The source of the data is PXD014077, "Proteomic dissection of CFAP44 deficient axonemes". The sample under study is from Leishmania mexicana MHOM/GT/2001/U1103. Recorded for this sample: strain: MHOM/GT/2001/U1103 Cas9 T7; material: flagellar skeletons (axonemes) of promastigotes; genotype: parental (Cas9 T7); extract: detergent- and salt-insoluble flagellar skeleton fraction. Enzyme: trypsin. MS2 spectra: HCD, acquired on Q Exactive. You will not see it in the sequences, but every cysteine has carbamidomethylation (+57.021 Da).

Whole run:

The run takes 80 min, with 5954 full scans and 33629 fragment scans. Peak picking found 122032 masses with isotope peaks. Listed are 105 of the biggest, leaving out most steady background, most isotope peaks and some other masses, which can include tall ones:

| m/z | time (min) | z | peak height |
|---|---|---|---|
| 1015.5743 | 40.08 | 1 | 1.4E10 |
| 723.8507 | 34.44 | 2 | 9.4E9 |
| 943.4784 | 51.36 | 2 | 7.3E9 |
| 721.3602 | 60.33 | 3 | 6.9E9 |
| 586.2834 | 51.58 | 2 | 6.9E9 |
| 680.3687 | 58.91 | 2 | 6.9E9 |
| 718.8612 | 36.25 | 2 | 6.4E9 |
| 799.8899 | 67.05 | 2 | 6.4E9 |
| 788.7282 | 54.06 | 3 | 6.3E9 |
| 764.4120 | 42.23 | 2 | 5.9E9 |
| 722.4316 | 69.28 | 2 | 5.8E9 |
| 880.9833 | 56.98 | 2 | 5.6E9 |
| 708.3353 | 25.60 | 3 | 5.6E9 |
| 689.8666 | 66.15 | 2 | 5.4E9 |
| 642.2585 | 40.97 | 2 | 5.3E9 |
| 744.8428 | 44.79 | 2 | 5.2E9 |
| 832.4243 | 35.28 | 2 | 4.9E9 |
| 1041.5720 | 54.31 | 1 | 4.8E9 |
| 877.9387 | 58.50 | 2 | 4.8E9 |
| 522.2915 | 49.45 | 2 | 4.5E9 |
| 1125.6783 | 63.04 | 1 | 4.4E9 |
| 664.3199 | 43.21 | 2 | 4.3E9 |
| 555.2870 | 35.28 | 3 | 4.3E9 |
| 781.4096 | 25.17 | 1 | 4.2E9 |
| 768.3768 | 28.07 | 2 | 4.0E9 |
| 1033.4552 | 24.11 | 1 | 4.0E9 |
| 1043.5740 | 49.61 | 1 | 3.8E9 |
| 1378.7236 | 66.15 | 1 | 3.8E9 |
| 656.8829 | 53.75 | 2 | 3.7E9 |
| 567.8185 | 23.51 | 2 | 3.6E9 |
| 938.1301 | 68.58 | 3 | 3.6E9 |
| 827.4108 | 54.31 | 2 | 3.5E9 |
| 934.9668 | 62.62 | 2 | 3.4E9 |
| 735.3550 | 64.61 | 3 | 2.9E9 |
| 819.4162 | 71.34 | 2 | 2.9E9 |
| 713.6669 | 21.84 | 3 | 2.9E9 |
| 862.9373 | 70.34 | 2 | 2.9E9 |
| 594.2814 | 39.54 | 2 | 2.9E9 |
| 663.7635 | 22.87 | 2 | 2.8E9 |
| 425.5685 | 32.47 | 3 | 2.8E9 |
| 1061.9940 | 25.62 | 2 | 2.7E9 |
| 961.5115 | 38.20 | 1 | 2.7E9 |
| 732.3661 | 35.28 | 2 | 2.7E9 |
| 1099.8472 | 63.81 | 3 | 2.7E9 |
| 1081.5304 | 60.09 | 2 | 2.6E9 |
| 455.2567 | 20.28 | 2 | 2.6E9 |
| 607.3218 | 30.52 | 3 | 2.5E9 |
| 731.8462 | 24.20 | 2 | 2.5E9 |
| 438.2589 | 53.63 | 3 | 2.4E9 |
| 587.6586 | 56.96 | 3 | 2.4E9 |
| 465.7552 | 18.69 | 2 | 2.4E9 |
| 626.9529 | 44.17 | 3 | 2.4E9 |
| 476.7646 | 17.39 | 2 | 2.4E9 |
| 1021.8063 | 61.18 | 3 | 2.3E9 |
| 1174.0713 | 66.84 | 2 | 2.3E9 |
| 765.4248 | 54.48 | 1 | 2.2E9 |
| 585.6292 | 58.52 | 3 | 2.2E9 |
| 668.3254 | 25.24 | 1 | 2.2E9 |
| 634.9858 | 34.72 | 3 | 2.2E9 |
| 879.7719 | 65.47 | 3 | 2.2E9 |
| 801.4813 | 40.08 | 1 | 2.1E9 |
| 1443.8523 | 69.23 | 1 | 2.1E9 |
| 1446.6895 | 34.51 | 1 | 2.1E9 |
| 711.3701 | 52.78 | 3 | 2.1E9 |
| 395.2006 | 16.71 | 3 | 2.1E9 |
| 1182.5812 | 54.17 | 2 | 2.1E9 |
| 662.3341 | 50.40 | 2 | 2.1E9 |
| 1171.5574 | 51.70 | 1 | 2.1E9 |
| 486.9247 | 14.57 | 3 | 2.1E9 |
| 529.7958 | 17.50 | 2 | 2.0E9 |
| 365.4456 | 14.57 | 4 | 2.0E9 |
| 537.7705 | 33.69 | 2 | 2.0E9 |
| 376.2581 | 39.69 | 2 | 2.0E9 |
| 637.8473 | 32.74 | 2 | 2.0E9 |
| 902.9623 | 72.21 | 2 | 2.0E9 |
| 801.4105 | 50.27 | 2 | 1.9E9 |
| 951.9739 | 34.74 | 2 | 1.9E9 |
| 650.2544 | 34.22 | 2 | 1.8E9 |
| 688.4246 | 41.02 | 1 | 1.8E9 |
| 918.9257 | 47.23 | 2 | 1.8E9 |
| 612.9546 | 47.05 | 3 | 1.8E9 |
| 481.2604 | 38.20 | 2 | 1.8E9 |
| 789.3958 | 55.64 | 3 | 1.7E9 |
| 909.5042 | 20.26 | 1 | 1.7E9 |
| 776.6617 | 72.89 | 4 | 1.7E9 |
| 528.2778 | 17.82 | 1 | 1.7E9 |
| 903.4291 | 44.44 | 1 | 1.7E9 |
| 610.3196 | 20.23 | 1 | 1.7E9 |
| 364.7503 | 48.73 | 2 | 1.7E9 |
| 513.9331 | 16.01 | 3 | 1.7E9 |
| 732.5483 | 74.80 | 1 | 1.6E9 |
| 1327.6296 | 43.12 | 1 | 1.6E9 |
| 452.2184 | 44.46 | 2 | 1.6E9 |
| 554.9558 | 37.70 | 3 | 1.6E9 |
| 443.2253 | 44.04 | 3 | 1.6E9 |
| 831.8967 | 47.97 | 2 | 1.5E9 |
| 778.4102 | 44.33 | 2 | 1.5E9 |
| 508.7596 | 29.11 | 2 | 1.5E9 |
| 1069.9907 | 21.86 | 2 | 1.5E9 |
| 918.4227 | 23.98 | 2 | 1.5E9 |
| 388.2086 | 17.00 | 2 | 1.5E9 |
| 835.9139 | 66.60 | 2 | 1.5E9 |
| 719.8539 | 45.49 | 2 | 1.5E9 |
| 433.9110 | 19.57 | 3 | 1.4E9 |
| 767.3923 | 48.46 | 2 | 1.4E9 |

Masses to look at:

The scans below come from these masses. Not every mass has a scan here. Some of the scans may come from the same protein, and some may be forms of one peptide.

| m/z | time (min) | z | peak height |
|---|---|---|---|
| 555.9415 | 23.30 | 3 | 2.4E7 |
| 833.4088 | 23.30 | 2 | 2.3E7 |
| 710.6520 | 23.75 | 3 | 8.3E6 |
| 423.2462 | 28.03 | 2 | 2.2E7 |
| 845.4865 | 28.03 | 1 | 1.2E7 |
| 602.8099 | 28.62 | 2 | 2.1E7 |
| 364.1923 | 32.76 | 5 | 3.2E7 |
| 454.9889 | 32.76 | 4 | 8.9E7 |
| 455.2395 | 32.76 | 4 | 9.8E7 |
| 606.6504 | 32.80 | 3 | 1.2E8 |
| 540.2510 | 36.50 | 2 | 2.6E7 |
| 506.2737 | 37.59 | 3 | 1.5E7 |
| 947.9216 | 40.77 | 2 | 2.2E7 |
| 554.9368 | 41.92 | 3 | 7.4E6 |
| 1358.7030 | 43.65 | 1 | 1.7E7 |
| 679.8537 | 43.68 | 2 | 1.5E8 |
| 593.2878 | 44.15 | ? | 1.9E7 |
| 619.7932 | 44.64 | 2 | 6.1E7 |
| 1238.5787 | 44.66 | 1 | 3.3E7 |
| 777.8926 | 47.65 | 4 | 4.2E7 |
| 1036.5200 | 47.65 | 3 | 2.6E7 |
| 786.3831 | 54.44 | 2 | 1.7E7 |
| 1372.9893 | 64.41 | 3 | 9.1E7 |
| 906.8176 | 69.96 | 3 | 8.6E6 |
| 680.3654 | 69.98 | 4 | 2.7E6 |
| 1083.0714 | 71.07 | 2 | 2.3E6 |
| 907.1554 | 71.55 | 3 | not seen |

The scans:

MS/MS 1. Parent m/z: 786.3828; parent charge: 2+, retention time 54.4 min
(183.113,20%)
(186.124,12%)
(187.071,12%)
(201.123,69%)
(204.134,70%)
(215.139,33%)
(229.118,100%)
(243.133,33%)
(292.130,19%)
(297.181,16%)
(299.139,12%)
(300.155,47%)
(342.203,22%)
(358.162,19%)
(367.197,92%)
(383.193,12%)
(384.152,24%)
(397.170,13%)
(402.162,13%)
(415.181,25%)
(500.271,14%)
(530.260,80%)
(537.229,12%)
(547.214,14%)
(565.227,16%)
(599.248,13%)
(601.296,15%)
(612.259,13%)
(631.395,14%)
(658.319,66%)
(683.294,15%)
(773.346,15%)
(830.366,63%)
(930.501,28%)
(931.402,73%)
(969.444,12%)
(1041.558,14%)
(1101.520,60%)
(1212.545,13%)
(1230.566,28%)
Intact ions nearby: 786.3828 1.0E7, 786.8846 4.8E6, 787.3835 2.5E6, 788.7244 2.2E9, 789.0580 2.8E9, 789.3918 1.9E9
Possible sequences:
1. LDIEGLTGDGAYYGK, confident, 99%
Source protein: Voltage-dependent anion-selective channel (LMXM_02_0450, E9AJK7)
Labelled peaks: [(204.134, "y2"), (367.197, "y3"), (530.260, "y4"), (601.296, "y5"), (658.319, "y6"), (773.346, "y7"), (830.366, "y8"), (1101.520, "y11"), (1230.566, "y12"), (229.118, "b2"), (342.203, "b3"), (186.124, "y2-18"), (1212.545, "y12-18"), (201.123, "a2"), (187.071, "int EG"), (215.139, "int LT"), (243.133, "int IE"), (292.130, "int GAY"), (300.155, "int IEG"), (358.162, "int DIE"), (384.152, "int YYG"), (415.181, "int DIEG")]

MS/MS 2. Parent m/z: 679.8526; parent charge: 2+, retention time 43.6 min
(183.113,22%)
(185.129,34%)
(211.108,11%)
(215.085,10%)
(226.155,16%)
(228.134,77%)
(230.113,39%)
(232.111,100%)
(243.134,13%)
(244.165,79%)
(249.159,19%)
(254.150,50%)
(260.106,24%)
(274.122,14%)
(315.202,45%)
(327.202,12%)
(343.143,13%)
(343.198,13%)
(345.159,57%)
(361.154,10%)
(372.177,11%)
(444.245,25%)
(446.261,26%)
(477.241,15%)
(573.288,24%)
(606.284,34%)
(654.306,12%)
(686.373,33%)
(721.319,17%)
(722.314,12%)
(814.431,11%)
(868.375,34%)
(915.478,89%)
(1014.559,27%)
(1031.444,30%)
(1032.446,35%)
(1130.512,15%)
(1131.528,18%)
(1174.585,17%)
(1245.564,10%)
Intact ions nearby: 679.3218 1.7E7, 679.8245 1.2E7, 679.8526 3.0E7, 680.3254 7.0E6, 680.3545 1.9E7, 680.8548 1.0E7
Possible sequences:
1. ALCVTQLEEAPK, confident, 99%
Source protein: Uncharacterized protein (LMXM_31_1910, E9B2W9)
Labelled peaks: [(244.165, "y2"), (315.202, "y3"), (444.245, "y4"), (573.288, "y5"), (686.373, "y6"), (814.431, "y7"), (1174.585, "y10"), (185.129, "b2"), (345.159, "b3"), (226.155, "y2-18"), (343.143, "int CVT-18"), (343.198, "int TQL"), (361.154, "int CVT"), (372.177, "int LEE")]
Apparently also in the isolation window: INVYFDESTGGR/2 at m/z 679.32, with b2 228.134, b3 327.202, y5 477.241, y6 606.284, y8 868.375, y9 1031.444, y10 1130.512

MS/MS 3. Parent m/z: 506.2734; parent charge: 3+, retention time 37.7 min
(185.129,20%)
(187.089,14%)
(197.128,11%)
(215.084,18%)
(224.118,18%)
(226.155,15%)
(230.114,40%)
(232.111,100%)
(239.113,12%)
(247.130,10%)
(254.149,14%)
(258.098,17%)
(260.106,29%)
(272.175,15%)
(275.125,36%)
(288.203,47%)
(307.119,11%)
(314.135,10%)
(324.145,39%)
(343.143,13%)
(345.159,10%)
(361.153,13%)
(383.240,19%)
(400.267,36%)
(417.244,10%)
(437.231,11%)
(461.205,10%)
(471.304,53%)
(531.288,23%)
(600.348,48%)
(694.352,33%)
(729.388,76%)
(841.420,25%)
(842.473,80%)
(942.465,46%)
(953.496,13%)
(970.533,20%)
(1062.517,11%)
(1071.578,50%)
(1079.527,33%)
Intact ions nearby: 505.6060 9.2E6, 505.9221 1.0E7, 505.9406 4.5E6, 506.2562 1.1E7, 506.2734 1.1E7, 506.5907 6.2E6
Possible sequences:
1. ALCVTQLEEAPKR selected as M+2, confident, 99%
Source protein: Uncharacterized protein (LMXM_31_1910, E9B2W9)
Labelled peaks: [(400.267, "y3"), (471.304, "y4"), (600.348, "y5"), (729.388, "y6"), (842.473, "y7"), (970.533, "y8"), (1071.578, "y9"), (185.129, "b2"), (345.159, "b3"), (383.240, "y3-17"), (953.496, "y8-17"), (343.143, "int CVT-18"), (361.153, "int CVT")]

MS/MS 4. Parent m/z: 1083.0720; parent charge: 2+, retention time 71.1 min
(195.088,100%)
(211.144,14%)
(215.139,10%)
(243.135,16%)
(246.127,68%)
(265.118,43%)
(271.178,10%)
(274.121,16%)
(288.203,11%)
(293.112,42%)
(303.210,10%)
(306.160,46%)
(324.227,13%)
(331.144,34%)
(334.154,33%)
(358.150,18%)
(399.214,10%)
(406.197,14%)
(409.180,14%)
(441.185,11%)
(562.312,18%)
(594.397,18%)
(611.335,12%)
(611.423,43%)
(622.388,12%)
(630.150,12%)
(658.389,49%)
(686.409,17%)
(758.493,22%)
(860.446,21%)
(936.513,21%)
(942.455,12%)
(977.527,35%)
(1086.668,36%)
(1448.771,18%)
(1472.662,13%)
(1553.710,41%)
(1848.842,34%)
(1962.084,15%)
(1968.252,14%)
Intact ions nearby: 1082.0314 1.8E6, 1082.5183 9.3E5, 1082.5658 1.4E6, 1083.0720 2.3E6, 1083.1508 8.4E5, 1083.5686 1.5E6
Possible sequences:
1. YELEEEERNTLFPLILR selected as M+1, fairly confident, 90%
Source protein: Uncharacterized protein (LMXM_31_1910, E9B2W9)
Labelled peaks: [(288.203, "y2"), (611.423, "y5"), (758.493, "y6"), (1086.668, "y9"), (686.409, "y11^2+"), (936.513, "y15^2+"), (293.112, "b2"), (406.197, "b3"), (1553.710, "b12"), (271.178, "y2-17"), (594.397, "y5-17"), (265.118, "a2"), (324.227, "int PLI")]

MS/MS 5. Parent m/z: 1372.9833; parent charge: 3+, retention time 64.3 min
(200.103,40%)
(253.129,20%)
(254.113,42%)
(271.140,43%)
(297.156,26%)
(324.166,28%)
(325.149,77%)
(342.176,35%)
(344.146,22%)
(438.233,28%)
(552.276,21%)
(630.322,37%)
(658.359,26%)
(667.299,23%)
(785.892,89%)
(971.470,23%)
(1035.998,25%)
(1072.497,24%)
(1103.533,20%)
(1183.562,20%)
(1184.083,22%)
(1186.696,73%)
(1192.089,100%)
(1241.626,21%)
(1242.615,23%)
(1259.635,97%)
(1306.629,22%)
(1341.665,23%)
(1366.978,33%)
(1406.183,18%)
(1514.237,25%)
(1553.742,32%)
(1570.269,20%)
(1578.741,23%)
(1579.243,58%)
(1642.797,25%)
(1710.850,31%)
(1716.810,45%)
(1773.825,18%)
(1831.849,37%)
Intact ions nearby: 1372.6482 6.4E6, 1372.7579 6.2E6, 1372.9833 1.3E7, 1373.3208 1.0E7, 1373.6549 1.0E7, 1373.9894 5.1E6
Possible sequences: none found

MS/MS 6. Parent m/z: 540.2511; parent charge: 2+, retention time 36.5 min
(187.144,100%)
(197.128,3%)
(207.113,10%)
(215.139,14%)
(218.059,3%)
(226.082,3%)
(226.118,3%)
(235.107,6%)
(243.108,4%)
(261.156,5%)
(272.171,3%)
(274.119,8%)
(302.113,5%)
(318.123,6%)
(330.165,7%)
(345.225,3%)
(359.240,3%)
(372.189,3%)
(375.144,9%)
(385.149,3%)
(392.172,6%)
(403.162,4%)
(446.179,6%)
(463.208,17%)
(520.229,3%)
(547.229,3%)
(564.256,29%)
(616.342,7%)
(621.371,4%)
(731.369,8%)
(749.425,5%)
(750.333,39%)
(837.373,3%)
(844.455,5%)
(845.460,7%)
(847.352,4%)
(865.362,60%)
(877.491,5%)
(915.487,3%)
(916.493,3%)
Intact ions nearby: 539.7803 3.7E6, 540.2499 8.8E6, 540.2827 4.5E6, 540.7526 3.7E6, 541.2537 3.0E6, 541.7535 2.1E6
Possible sequences:
1. TIDWTAGCR, confident, 99%
Source protein: Voltage-dependent anion-selective channel (LMXM_02_0450, E9AJK7)
Labelled peaks: [(392.172, "y3"), (463.208, "y4"), (564.256, "y5"), (750.333, "y6"), (865.362, "y7"), (215.139, "b2"), (330.165, "b3"), (318.123, "y2-17"), (375.144, "y3-17"), (446.179, "y4-17"), (547.229, "y5-17"), (274.119, "y5-17^2+"), (847.352, "y7-18"), (197.128, "b2-18"), (187.144, "a2"), (218.059, "int GC"), (302.113, "int DW"), (385.149, "int DWT-18"), (403.162, "int DWT")]
Apparently also in the isolation window: YALDQEALR/2 at m/z 539.78, with b2 235.107, y3 359.240, y5 616.342, y6 731.369, y7 844.455, y8 915.487

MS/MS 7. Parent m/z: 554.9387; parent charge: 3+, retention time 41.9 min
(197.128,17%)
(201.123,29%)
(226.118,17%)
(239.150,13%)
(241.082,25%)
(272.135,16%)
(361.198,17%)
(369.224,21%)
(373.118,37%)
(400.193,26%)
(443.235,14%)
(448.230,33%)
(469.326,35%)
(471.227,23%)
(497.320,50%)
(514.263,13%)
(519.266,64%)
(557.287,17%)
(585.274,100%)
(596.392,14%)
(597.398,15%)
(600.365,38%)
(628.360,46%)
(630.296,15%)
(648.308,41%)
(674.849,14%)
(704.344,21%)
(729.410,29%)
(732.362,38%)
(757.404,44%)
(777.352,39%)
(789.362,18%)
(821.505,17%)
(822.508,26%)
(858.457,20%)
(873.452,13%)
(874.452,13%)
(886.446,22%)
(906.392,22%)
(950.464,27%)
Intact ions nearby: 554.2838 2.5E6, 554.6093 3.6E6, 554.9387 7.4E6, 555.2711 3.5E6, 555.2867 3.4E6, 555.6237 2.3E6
Possible sequences:
1. VRAGLMEEEEASWR, fairly confident, 90%
Source protein: Uncharacterized protein (LMXM_31_1910, E9B2W9)
Labelled peaks: [(361.198, "y2"), (448.230, "y3"), (519.266, "y4"), (648.308, "y5"), (777.352, "y6"), (906.392, "y7"), (497.320, "b5"), (628.360, "b6"), (757.404, "b7"), (886.446, "b8"), (630.296, "y5-18"), (239.150, "b2-17"), (469.326, "a5"), (600.365, "a6"), (729.410, "a7")]

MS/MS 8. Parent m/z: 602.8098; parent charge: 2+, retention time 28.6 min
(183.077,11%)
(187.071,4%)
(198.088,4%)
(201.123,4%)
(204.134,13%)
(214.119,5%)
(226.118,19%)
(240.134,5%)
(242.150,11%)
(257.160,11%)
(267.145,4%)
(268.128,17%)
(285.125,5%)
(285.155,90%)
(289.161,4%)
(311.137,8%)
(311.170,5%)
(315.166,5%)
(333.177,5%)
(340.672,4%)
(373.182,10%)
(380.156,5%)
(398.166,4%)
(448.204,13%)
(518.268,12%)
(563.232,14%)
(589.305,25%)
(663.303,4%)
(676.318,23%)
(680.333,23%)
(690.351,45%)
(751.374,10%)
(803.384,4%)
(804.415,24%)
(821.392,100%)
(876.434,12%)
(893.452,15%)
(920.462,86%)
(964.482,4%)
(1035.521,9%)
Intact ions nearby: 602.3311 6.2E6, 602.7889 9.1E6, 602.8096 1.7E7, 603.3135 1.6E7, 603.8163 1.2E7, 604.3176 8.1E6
Possible sequences:
1. NGLVMTAQTNR, confident, 99%
Source protein: Voltage-dependent anion-selective channel (LMXM_02_0450, E9AJK7)
Labelled peaks: [(289.161, "y2"), (518.268, "y4"), (589.305, "y5"), (690.351, "y6"), (821.392, "y7"), (920.462, "y8"), (285.155, "b3"), (373.182, "y3-17"), (803.384, "y7-18"), (267.145, "b3-18"), (268.128, "b3-17"), (257.160, "a3")]
Apparently also in the isolation window: AVAAAAAPSSSFR/2 at m/z 603.32, with b3 242.150, y6 680.333, y7 751.374, y9 893.452, y10 964.482, y11 1035.521

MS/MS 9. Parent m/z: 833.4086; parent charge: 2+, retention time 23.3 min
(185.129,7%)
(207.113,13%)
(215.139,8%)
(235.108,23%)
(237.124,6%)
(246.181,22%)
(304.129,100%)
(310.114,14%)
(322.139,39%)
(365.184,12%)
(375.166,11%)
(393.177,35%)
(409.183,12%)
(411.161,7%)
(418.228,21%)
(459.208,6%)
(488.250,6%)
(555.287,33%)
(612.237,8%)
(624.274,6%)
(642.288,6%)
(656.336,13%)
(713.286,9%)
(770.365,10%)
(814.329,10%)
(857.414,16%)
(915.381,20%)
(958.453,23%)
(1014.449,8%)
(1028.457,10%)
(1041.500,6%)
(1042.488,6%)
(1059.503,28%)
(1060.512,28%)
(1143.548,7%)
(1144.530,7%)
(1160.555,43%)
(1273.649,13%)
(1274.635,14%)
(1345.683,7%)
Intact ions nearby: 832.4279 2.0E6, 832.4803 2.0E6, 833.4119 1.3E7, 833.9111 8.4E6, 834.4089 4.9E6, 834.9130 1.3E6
Possible sequences:
1. GTYALTTTSNTHGDVK, confident, 99%
Source protein: Voltage-dependent anion-selective channel (LMXM_02_0450, E9AJK7)
Labelled peaks: [(246.181, "y2"), (418.228, "y4"), (555.287, "y5"), (656.336, "y6"), (857.414, "y8"), (958.453, "y9"), (1059.503, "y10"), (1160.555, "y11"), (1273.649, "y12"), (322.139, "b3"), (393.177, "b4"), (1041.500, "y10-18"), (1042.488, "y10-17"), (304.129, "b3-18"), (375.166, "b4-18"), (488.250, "b5-18"), (365.184, "a4"), (185.129, "int AL"), (207.113, "int YA-28"), (215.139, "int LT"), (235.108, "int YA"), (310.114, "int HGD"), (409.183, "int HGDV"), (411.161, "int THGD"), (1060.512, "y10 iso1")]

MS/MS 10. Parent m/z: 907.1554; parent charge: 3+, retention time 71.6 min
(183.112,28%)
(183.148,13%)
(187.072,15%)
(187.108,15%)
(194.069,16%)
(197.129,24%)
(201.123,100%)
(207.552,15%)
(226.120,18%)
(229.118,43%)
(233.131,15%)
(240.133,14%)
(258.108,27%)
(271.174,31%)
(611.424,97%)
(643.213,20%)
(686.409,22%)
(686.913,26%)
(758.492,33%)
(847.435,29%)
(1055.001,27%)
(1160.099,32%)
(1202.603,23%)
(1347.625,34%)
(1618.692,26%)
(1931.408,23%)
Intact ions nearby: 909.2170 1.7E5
Possible sequences:
1. EVLGRYELEEEERNTLFPLILR selected as M+1, tentative, 60%
Source protein: Uncharacterized protein (LMXM_31_1910, E9B2W9), if the peptide is right
Labelled peaks: [(611.424, "y5"), (758.492, "y6"), (686.409, "y11^2+"), (229.118, "b2"), (847.435, "b7"), (271.174, "y2-17"), (201.123, "a2"), (686.913, "y11^2+ iso1")]

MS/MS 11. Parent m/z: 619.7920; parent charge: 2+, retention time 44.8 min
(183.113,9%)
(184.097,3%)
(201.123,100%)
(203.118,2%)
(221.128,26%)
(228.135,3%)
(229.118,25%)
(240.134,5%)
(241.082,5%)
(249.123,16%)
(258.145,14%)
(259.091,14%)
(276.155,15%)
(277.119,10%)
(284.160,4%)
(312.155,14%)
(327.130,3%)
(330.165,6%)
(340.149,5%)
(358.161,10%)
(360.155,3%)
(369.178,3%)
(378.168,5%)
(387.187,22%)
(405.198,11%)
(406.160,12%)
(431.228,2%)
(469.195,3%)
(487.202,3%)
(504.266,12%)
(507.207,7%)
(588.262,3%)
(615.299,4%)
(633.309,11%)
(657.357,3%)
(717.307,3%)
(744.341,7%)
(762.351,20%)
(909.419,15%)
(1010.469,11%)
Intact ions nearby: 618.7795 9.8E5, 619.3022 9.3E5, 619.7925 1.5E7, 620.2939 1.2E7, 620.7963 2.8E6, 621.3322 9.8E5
Possible sequences:
1. DLTFEEVEEK, confident, 99%
Source protein: Uncharacterized protein (LMXM_31_1910, E9B2W9)
Labelled peaks: [(276.155, "y2"), (405.198, "y3"), (504.266, "y4"), (633.309, "y5"), (762.351, "y6"), (909.419, "y7"), (1010.469, "y8"), (229.118, "b2"), (330.165, "b3"), (258.145, "y2-18"), (387.187, "y3-18"), (615.299, "y5-18"), (744.341, "y6-18"), (312.155, "b3-18"), (588.262, "b5-18"), (717.307, "b6-18"), (201.123, "a2"), (221.128, "int TF-28"), (241.082, "int EE-18"), (249.123, "int TF"), (259.091, "int EE"), (277.119, "int FE"), (340.149, "int EEV-18"), (358.161, "int EEV"), (360.155, "int TFE-18"), (378.168, "int TFE"), (406.160, "int FEE"), (487.202, "int EEVE"), (507.207, "int TFEE")]

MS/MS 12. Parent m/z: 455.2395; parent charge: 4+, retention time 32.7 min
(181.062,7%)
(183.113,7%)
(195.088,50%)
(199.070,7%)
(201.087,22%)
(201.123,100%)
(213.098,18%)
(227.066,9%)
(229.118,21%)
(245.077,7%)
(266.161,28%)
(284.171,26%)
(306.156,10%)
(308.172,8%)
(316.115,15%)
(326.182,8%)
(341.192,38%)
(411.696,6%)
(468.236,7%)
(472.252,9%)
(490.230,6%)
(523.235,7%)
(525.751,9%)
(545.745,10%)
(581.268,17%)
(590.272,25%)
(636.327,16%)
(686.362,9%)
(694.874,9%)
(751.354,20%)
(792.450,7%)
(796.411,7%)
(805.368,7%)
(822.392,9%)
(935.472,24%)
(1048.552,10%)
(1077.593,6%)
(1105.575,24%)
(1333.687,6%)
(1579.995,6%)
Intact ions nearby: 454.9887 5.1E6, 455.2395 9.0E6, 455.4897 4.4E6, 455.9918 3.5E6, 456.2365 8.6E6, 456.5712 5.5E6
Possible sequences:
1. AEDLDNHRVEAIIGHK selected as M+1, fairly confident, 90%
Source protein: Voltage-dependent anion-selective channel (LMXM_02_0450, E9AJK7)
Labelled peaks: [(284.171, "y2"), (341.192, "y3"), (694.874, "y12^2+"), (201.087, "b2"), (316.115, "b3"), (525.751, "b9^2+"), (590.272, "b10^2+"), (266.161, "y2-18"), (686.362, "y12-17^2+"), (581.268, "b10-18^2+"), (308.172, "int IGH"), (523.235, "int DNHR")]

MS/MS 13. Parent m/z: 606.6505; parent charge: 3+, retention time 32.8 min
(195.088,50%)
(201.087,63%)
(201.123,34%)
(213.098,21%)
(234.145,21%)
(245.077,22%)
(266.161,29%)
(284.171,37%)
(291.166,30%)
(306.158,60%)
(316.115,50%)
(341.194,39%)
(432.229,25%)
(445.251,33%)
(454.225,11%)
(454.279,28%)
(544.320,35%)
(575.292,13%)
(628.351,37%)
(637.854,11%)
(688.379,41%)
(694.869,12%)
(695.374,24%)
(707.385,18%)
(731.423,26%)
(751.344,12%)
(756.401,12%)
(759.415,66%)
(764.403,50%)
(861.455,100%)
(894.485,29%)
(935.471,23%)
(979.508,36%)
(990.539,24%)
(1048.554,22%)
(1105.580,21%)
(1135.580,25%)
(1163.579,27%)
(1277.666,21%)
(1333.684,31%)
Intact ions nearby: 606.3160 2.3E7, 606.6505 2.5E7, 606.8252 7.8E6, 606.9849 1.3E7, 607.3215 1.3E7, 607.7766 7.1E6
Possible sequences:
1. AEDLDNHRVEAIIGHK selected as M+1, fairly confident, 85%
2. AEDLDN(deam)HRVEAIIGHK, doubtful, 5%
Source protein: Voltage-dependent anion-selective channel (LMXM_02_0450, E9AJK7)
Labelled peaks (top candidate): [(284.171, "y2"), (341.194, "y3"), (454.279, "y4"), (694.869, "y12^2+"), (201.087, "b2"), (316.115, "b3"), (266.161, "y2-18"), (628.351, "y11-18^2+"), (695.374, "y12^2+ iso1")]
Apparently also in the isolation window: KGM(ox)VPVQAEPGYVGVNR/3 at m/z 606.32, with b4 432.229, y4 445.251, y5 544.320, y6 707.385, y7 764.403, y8 861.455

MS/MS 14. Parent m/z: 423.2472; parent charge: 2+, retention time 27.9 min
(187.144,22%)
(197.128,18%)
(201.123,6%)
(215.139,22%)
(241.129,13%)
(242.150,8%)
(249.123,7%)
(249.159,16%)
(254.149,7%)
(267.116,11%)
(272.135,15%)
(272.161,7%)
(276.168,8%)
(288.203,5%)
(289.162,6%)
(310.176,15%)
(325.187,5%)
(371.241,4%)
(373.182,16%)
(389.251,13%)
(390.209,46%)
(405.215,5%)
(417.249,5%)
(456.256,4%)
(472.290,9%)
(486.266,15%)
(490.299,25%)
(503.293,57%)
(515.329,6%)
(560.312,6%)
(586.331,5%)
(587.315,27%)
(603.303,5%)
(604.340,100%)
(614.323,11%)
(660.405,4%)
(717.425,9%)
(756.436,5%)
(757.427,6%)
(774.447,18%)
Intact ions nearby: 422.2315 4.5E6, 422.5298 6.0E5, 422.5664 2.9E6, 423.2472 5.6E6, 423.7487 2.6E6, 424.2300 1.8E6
Possible sequences:
1. AGLTLTRN, confident, 99%
Source protein: Voltage-dependent anion-selective channel (LMXM_02_0450, E9AJK7)
Labelled peaks: [(289.162, "y2"), (390.209, "y3"), (503.293, "y4"), (604.340, "y5"), (717.425, "y6"), (774.447, "y7"), (242.150, "b3"), (272.135, "y2-17"), (373.182, "y3-17"), (486.266, "y4-17"), (586.331, "y5-18"), (587.315, "y5-17"), (756.436, "y7-18"), (757.427, "y7-17"), (325.187, "b4-18"), (187.144, "int LT-28"), (197.128, "int LT-18"), (215.139, "int LT"), (254.149, "int GLT-18"), (272.161, "int GLT"), (371.241, "int LTR"), (472.290, "int TLTR")]

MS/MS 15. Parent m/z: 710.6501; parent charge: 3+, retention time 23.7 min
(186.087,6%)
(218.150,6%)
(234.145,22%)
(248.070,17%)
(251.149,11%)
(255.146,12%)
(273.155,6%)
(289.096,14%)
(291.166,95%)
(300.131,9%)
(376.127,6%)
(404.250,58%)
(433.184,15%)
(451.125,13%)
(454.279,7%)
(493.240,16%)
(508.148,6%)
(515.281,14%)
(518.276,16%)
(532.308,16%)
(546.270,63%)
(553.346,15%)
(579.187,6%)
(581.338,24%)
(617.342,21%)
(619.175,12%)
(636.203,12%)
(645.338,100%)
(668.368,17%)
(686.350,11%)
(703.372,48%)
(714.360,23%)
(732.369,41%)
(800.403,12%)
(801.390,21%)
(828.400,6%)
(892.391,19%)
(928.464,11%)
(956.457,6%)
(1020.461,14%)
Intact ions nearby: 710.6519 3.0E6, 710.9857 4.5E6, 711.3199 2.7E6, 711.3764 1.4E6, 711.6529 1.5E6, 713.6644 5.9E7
Possible sequences: unidentified

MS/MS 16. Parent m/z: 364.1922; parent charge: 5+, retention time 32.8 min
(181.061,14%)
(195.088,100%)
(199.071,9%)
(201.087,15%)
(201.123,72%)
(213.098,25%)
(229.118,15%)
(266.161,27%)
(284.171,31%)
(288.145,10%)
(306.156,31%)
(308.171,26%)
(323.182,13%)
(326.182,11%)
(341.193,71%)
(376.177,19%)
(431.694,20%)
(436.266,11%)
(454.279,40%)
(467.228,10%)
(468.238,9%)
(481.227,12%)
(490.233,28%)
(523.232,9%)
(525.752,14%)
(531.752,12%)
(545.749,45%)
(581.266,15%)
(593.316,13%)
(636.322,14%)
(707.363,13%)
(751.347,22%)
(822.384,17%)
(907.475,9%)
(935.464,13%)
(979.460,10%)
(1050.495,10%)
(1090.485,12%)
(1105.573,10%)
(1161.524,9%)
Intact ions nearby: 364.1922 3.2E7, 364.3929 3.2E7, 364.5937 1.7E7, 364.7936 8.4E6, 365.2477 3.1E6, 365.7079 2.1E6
Possible sequences:
1. AEDLDNHRVEAIIGHK, fairly confident, 90%
Source protein: Voltage-dependent anion-selective channel (LMXM_02_0450, E9AJK7)
Labelled peaks: [(284.171, "y2"), (341.193, "y3"), (454.279, "y4"), (201.087, "b2"), (1050.495, "b9"), (525.752, "b9^2+"), (266.161, "y2-18"), (323.182, "y3-18"), (436.266, "y4-18"), (1161.524, "b10-18"), (581.266, "b10-18^2+"), (308.171, "int IGH")]

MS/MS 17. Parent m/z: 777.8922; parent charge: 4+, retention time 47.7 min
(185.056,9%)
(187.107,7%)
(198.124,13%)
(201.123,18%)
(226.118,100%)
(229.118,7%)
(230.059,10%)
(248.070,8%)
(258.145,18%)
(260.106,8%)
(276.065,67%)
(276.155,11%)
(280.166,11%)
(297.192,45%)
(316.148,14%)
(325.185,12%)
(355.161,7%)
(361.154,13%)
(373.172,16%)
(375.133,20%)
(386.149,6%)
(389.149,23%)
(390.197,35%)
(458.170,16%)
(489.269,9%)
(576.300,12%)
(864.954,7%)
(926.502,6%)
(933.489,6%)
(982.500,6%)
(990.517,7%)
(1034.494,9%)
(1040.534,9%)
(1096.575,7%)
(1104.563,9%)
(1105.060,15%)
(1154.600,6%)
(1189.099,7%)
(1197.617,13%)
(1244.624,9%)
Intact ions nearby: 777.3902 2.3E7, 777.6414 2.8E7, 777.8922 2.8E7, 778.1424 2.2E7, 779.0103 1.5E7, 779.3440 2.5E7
Possible sequences:
1. GPAVCDISVEVNHQTVRPIAGGCLSVNEK selected as M+2, fairly confident, 85%
2. GPAVCDISVEVN(deam)HQTVRPIAGGCLSVNEK selected as M+1, doubtful, 5%
Source protein: Voltage-dependent anion-selective channel (LMXM_02_0450, E9AJK7)
Labelled peaks (top candidate): [(276.155, "y2"), (390.197, "y3"), (489.269, "y4"), (576.300, "y5"), (1034.494, "y10"), (1244.624, "y12"), (864.954, "y16^2+"), (933.489, "y17^2+"), (990.517, "y18^2+"), (1104.563, "y20^2+"), (1197.617, "y22^2+"), (226.118, "b3"), (325.185, "b4"), (258.145, "y2-18"), (373.172, "y3-17"), (1189.099, "y22-17^2+"), (198.124, "a3"), (297.192, "a4"), (187.107, "int SV"), (201.123, "int IS"), (229.118, "int DI"), (248.070, "int CD-28"), (260.106, "int VC"), (276.065, "int CD"), (316.148, "int DIS"), (361.154, "int CLS"), (375.133, "int VCD"), (389.149, "int CDI"), (1105.060, "y20^2+ iso1")]

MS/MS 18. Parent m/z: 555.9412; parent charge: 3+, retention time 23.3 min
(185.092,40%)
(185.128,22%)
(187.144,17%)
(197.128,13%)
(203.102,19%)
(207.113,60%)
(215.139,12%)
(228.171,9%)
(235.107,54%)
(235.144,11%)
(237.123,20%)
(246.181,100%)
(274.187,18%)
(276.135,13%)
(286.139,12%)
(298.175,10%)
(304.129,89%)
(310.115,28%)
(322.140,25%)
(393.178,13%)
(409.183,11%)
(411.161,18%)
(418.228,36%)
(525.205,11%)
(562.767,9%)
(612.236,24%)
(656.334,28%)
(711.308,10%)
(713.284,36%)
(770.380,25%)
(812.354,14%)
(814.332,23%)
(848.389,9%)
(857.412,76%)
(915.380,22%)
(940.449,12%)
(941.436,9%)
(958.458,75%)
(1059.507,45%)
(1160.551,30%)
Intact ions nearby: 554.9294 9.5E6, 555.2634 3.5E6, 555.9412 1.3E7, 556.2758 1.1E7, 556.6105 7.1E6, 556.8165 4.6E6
The same neutral mass as scan 9, in a different charge state and at about the same time. Shared peaks include that scan's b4, y2, y4, y6, y8, y9, y10 and y11.
Possible sequences:
1. GTYALTTTSNTHGDVK, confident, 99%
Source protein: Voltage-dependent anion-selective channel (LMXM_02_0450, E9AJK7)
Labelled peaks: [(246.181, "y2"), (418.228, "y4"), (656.334, "y6"), (770.380, "y7"), (857.412, "y8"), (958.458, "y9"), (1059.507, "y10"), (1160.551, "y11"), (322.140, "b3"), (393.178, "b4"), (228.171, "y2-18"), (940.449, "y9-18"), (941.436, "y9-17"), (304.129, "b3-18"), (185.092, "int TT-18"), (185.128, "int AL"), (187.144, "int LT-28"), (197.128, "int LT-18"), (203.102, "int TT"), (207.113, "int YA-28"), (215.139, "int LT"), (235.107, "int YA"), (310.115, "int HGD"), (409.183, "int HGDV"), (411.161, "int THGD")]

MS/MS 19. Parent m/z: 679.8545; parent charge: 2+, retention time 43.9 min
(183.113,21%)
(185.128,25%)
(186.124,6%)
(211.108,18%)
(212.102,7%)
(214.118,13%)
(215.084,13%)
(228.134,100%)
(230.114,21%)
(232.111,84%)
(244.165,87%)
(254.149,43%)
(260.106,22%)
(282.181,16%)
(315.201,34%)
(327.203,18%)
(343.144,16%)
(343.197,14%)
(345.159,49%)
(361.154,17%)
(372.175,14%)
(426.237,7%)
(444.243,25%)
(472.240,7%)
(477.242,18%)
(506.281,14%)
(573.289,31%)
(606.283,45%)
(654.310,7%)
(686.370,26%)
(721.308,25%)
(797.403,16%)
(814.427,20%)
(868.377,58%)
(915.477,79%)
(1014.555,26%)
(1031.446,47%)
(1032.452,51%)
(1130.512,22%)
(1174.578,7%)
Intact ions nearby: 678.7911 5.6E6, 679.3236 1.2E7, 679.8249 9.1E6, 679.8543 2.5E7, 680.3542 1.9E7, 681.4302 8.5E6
The same precursor as scan 2 and at about the same time. Recurring here: that scan's b3, y2, y3, y4, y5, y6, y7 and y10.
Possible sequences:
1. ALCVTQLEEAPK, confident, 99%
Source protein: Uncharacterized protein (LMXM_31_1910, E9B2W9)
Labelled peaks: [(244.165, "y2"), (315.201, "y3"), (444.243, "y4"), (573.289, "y5"), (686.370, "y6"), (814.427, "y7"), (1014.555, "y9"), (1174.578, "y10"), (185.128, "b2"), (345.159, "b3"), (426.237, "y4-18"), (797.403, "y7-17"), (343.144, "int CVT-18"), (343.197, "int TQL"), (361.154, "int CVT"), (372.175, "int LEE"), (472.240, "int TQLE")]
Apparently also in the isolation window: INVYFDESTGGR/2 at m/z 679.32, with b2 228.134, b3 327.203, y5 477.242, y6 606.283, y7 721.308, y8 868.377, y9 1031.446, y10 1130.512

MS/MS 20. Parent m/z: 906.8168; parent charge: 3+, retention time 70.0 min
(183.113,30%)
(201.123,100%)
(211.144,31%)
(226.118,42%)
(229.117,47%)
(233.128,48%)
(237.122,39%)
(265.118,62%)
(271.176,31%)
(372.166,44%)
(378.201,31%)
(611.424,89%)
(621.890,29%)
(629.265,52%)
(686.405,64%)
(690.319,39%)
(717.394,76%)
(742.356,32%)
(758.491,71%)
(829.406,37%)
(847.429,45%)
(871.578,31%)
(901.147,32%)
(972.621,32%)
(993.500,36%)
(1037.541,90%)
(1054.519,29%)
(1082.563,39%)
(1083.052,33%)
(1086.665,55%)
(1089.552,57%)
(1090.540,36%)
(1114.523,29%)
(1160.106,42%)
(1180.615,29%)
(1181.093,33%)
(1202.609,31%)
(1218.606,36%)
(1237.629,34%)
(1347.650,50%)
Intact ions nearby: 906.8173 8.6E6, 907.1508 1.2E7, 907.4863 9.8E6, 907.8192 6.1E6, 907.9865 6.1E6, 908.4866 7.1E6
Possible sequences:
1. EVLGRYELEEEERNTLFPLILR, confident, 99%
Source protein: Uncharacterized protein (LMXM_31_1910, E9B2W9)
Labelled peaks: [(611.424, "y5"), (758.491, "y6"), (871.578, "y7"), (972.621, "y8"), (1086.665, "y9"), (621.890, "y10^2+"), (686.405, "y11^2+"), (1082.563, "y17^2+"), (229.117, "b2"), (847.429, "b7"), (1089.552, "b9"), (1218.606, "b10"), (1347.650, "b11"), (1054.519, "b17^2+"), (271.176, "y2-17"), (1180.615, "y19-17^2+"), (829.406, "b7-18"), (201.123, "a2"), (901.147, "p-17^3+"), (211.144, "int PL")]

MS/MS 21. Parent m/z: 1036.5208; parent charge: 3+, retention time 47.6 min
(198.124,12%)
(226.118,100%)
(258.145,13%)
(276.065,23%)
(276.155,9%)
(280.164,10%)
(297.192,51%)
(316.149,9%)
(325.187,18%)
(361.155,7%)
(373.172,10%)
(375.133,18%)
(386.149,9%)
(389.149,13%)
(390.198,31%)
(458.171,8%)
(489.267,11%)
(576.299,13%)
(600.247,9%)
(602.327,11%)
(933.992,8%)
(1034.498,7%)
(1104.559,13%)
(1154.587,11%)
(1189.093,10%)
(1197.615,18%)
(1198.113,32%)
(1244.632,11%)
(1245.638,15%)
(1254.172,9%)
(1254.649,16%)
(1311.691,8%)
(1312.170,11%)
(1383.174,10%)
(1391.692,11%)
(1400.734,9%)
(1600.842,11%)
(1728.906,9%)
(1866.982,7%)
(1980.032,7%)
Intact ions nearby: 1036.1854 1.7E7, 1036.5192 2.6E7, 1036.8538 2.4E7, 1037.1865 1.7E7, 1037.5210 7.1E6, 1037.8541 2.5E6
Possible sequences:
1. GPAVCDISVEVNHQTVRPIAGGCLSVNEK selected as M+1, fairly confident, 95%
Source protein: Voltage-dependent anion-selective channel (LMXM_02_0450, E9AJK7)
Labelled peaks: [(276.155, "y2"), (390.198, "y3"), (489.267, "y4"), (576.299, "y5"), (1034.498, "y10"), (1244.632, "y12"), (1400.734, "y13"), (1600.842, "y15"), (1728.906, "y16"), (1980.032, "y18"), (1104.559, "y20^2+"), (1197.615, "y22^2+"), (1254.172, "y23^2+"), (1311.691, "y24^2+"), (1391.692, "y25^2+"), (226.118, "b3"), (325.187, "b4"), (600.247, "b6"), (258.145, "y2-18"), (373.172, "y3-17"), (1189.093, "y22-17^2+"), (1245.638, "y23-17^2+"), (1383.174, "y25-17^2+"), (198.124, "a3"), (297.192, "a4"), (276.065, "int CD"), (316.149, "int DIS"), (361.155, "int CLS"), (375.133, "int VCD"), (389.149, "int CDI"), (1198.113, "y22^2+ iso1")]

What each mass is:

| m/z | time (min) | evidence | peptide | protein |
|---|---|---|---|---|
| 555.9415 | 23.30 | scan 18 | GTYALTTTSNTHGDVK | Voltage-dependent anion-selective channel (E9AJK7) |
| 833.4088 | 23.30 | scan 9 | GTYALTTTSNTHGDVK | Voltage-dependent anion-selective channel (E9AJK7) |
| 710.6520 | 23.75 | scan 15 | not assigned | - |
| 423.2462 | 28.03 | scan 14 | AGLTLTRN | Voltage-dependent anion-selective channel (E9AJK7) |
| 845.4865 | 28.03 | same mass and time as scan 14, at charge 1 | AGLTLTRN | Voltage-dependent anion-selective channel (E9AJK7) |
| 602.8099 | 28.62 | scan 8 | NGLVMTAQTNR | Voltage-dependent anion-selective channel (E9AJK7) |
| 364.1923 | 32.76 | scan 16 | AEDLDNHRVEAIIGHK | Voltage-dependent anion-selective channel (E9AJK7) |
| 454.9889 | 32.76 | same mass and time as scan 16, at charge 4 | AEDLDNHRVEAIIGHK | Voltage-dependent anion-selective channel (E9AJK7) |
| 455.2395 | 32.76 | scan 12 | AEDLDNHRVEAIIGHK selected as M+1 | Voltage-dependent anion-selective channel (E9AJK7) |
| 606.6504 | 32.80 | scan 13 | AEDLDNHRVEAIIGHK selected as M+1 | Voltage-dependent anion-selective channel (E9AJK7) |
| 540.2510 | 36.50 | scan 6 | TIDWTAGCR | Voltage-dependent anion-selective channel (E9AJK7) |
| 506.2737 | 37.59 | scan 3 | ALCVTQLEEAPKR selected as M+2 | Uncharacterized protein (E9B2W9) |
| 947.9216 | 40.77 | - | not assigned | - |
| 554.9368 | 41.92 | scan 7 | VRAGLMEEEEASWR | Uncharacterized protein (E9B2W9) |
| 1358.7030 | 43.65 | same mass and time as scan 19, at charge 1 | ALCVTQLEEAPK | Uncharacterized protein (E9B2W9) |
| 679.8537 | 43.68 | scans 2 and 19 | ALCVTQLEEAPK | Uncharacterized protein (E9B2W9) |
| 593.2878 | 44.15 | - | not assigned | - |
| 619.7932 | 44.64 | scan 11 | DLTFEEVEEK | Uncharacterized protein (E9B2W9) |
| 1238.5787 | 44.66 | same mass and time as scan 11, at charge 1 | DLTFEEVEEK | Uncharacterized protein (E9B2W9) |
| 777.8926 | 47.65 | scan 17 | GPAVCDISVEVNHQTVRPIAGGCLSVNEK selected as M+2 | Voltage-dependent anion-selective channel (E9AJK7) |
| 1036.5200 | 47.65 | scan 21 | GPAVCDISVEVNHQTVRPIAGGCLSVNEK selected as M+1 | Voltage-dependent anion-selective channel (E9AJK7) |
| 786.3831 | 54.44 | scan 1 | LDIEGLTGDGAYYGK | Voltage-dependent anion-selective channel (E9AJK7) |
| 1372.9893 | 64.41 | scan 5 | not assigned | - |
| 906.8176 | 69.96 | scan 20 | EVLGRYELEEEERNTLFPLILR | Uncharacterized protein (E9B2W9) |
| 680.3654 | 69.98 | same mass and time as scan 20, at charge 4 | EVLGRYELEEEERNTLFPLILR | Uncharacterized protein (E9B2W9) |
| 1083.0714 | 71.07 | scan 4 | YELEEEERNTLFPLILR selected as M+1 | Uncharacterized protein (E9B2W9) |
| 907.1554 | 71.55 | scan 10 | EVLGRYELEEEERNTLFPLILR selected as M+1 (uncertain) | Uncharacterized protein (E9B2W9), if the peptide is right |

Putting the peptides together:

- Scans 1, 6, 8, 9, 12, 13, 14, 16, 17, 18 and 21: 7 peptides of Voltage-dependent anion-selective channel (LMXM_02_0450, E9AJK7). These scans cover residues 37-67, 84-128, 160-168, 173-183 and 270-277 of its 277 residues.
- Scans 2, 3, 4, 7, 11, 19 and 20: 6 peptides of Uncharacterized protein (LMXM_31_1910, E9B2W9). These scans cover residues 210-233, 254-275 and 304-316 of its 734 residues. Scan 10 may belong here too.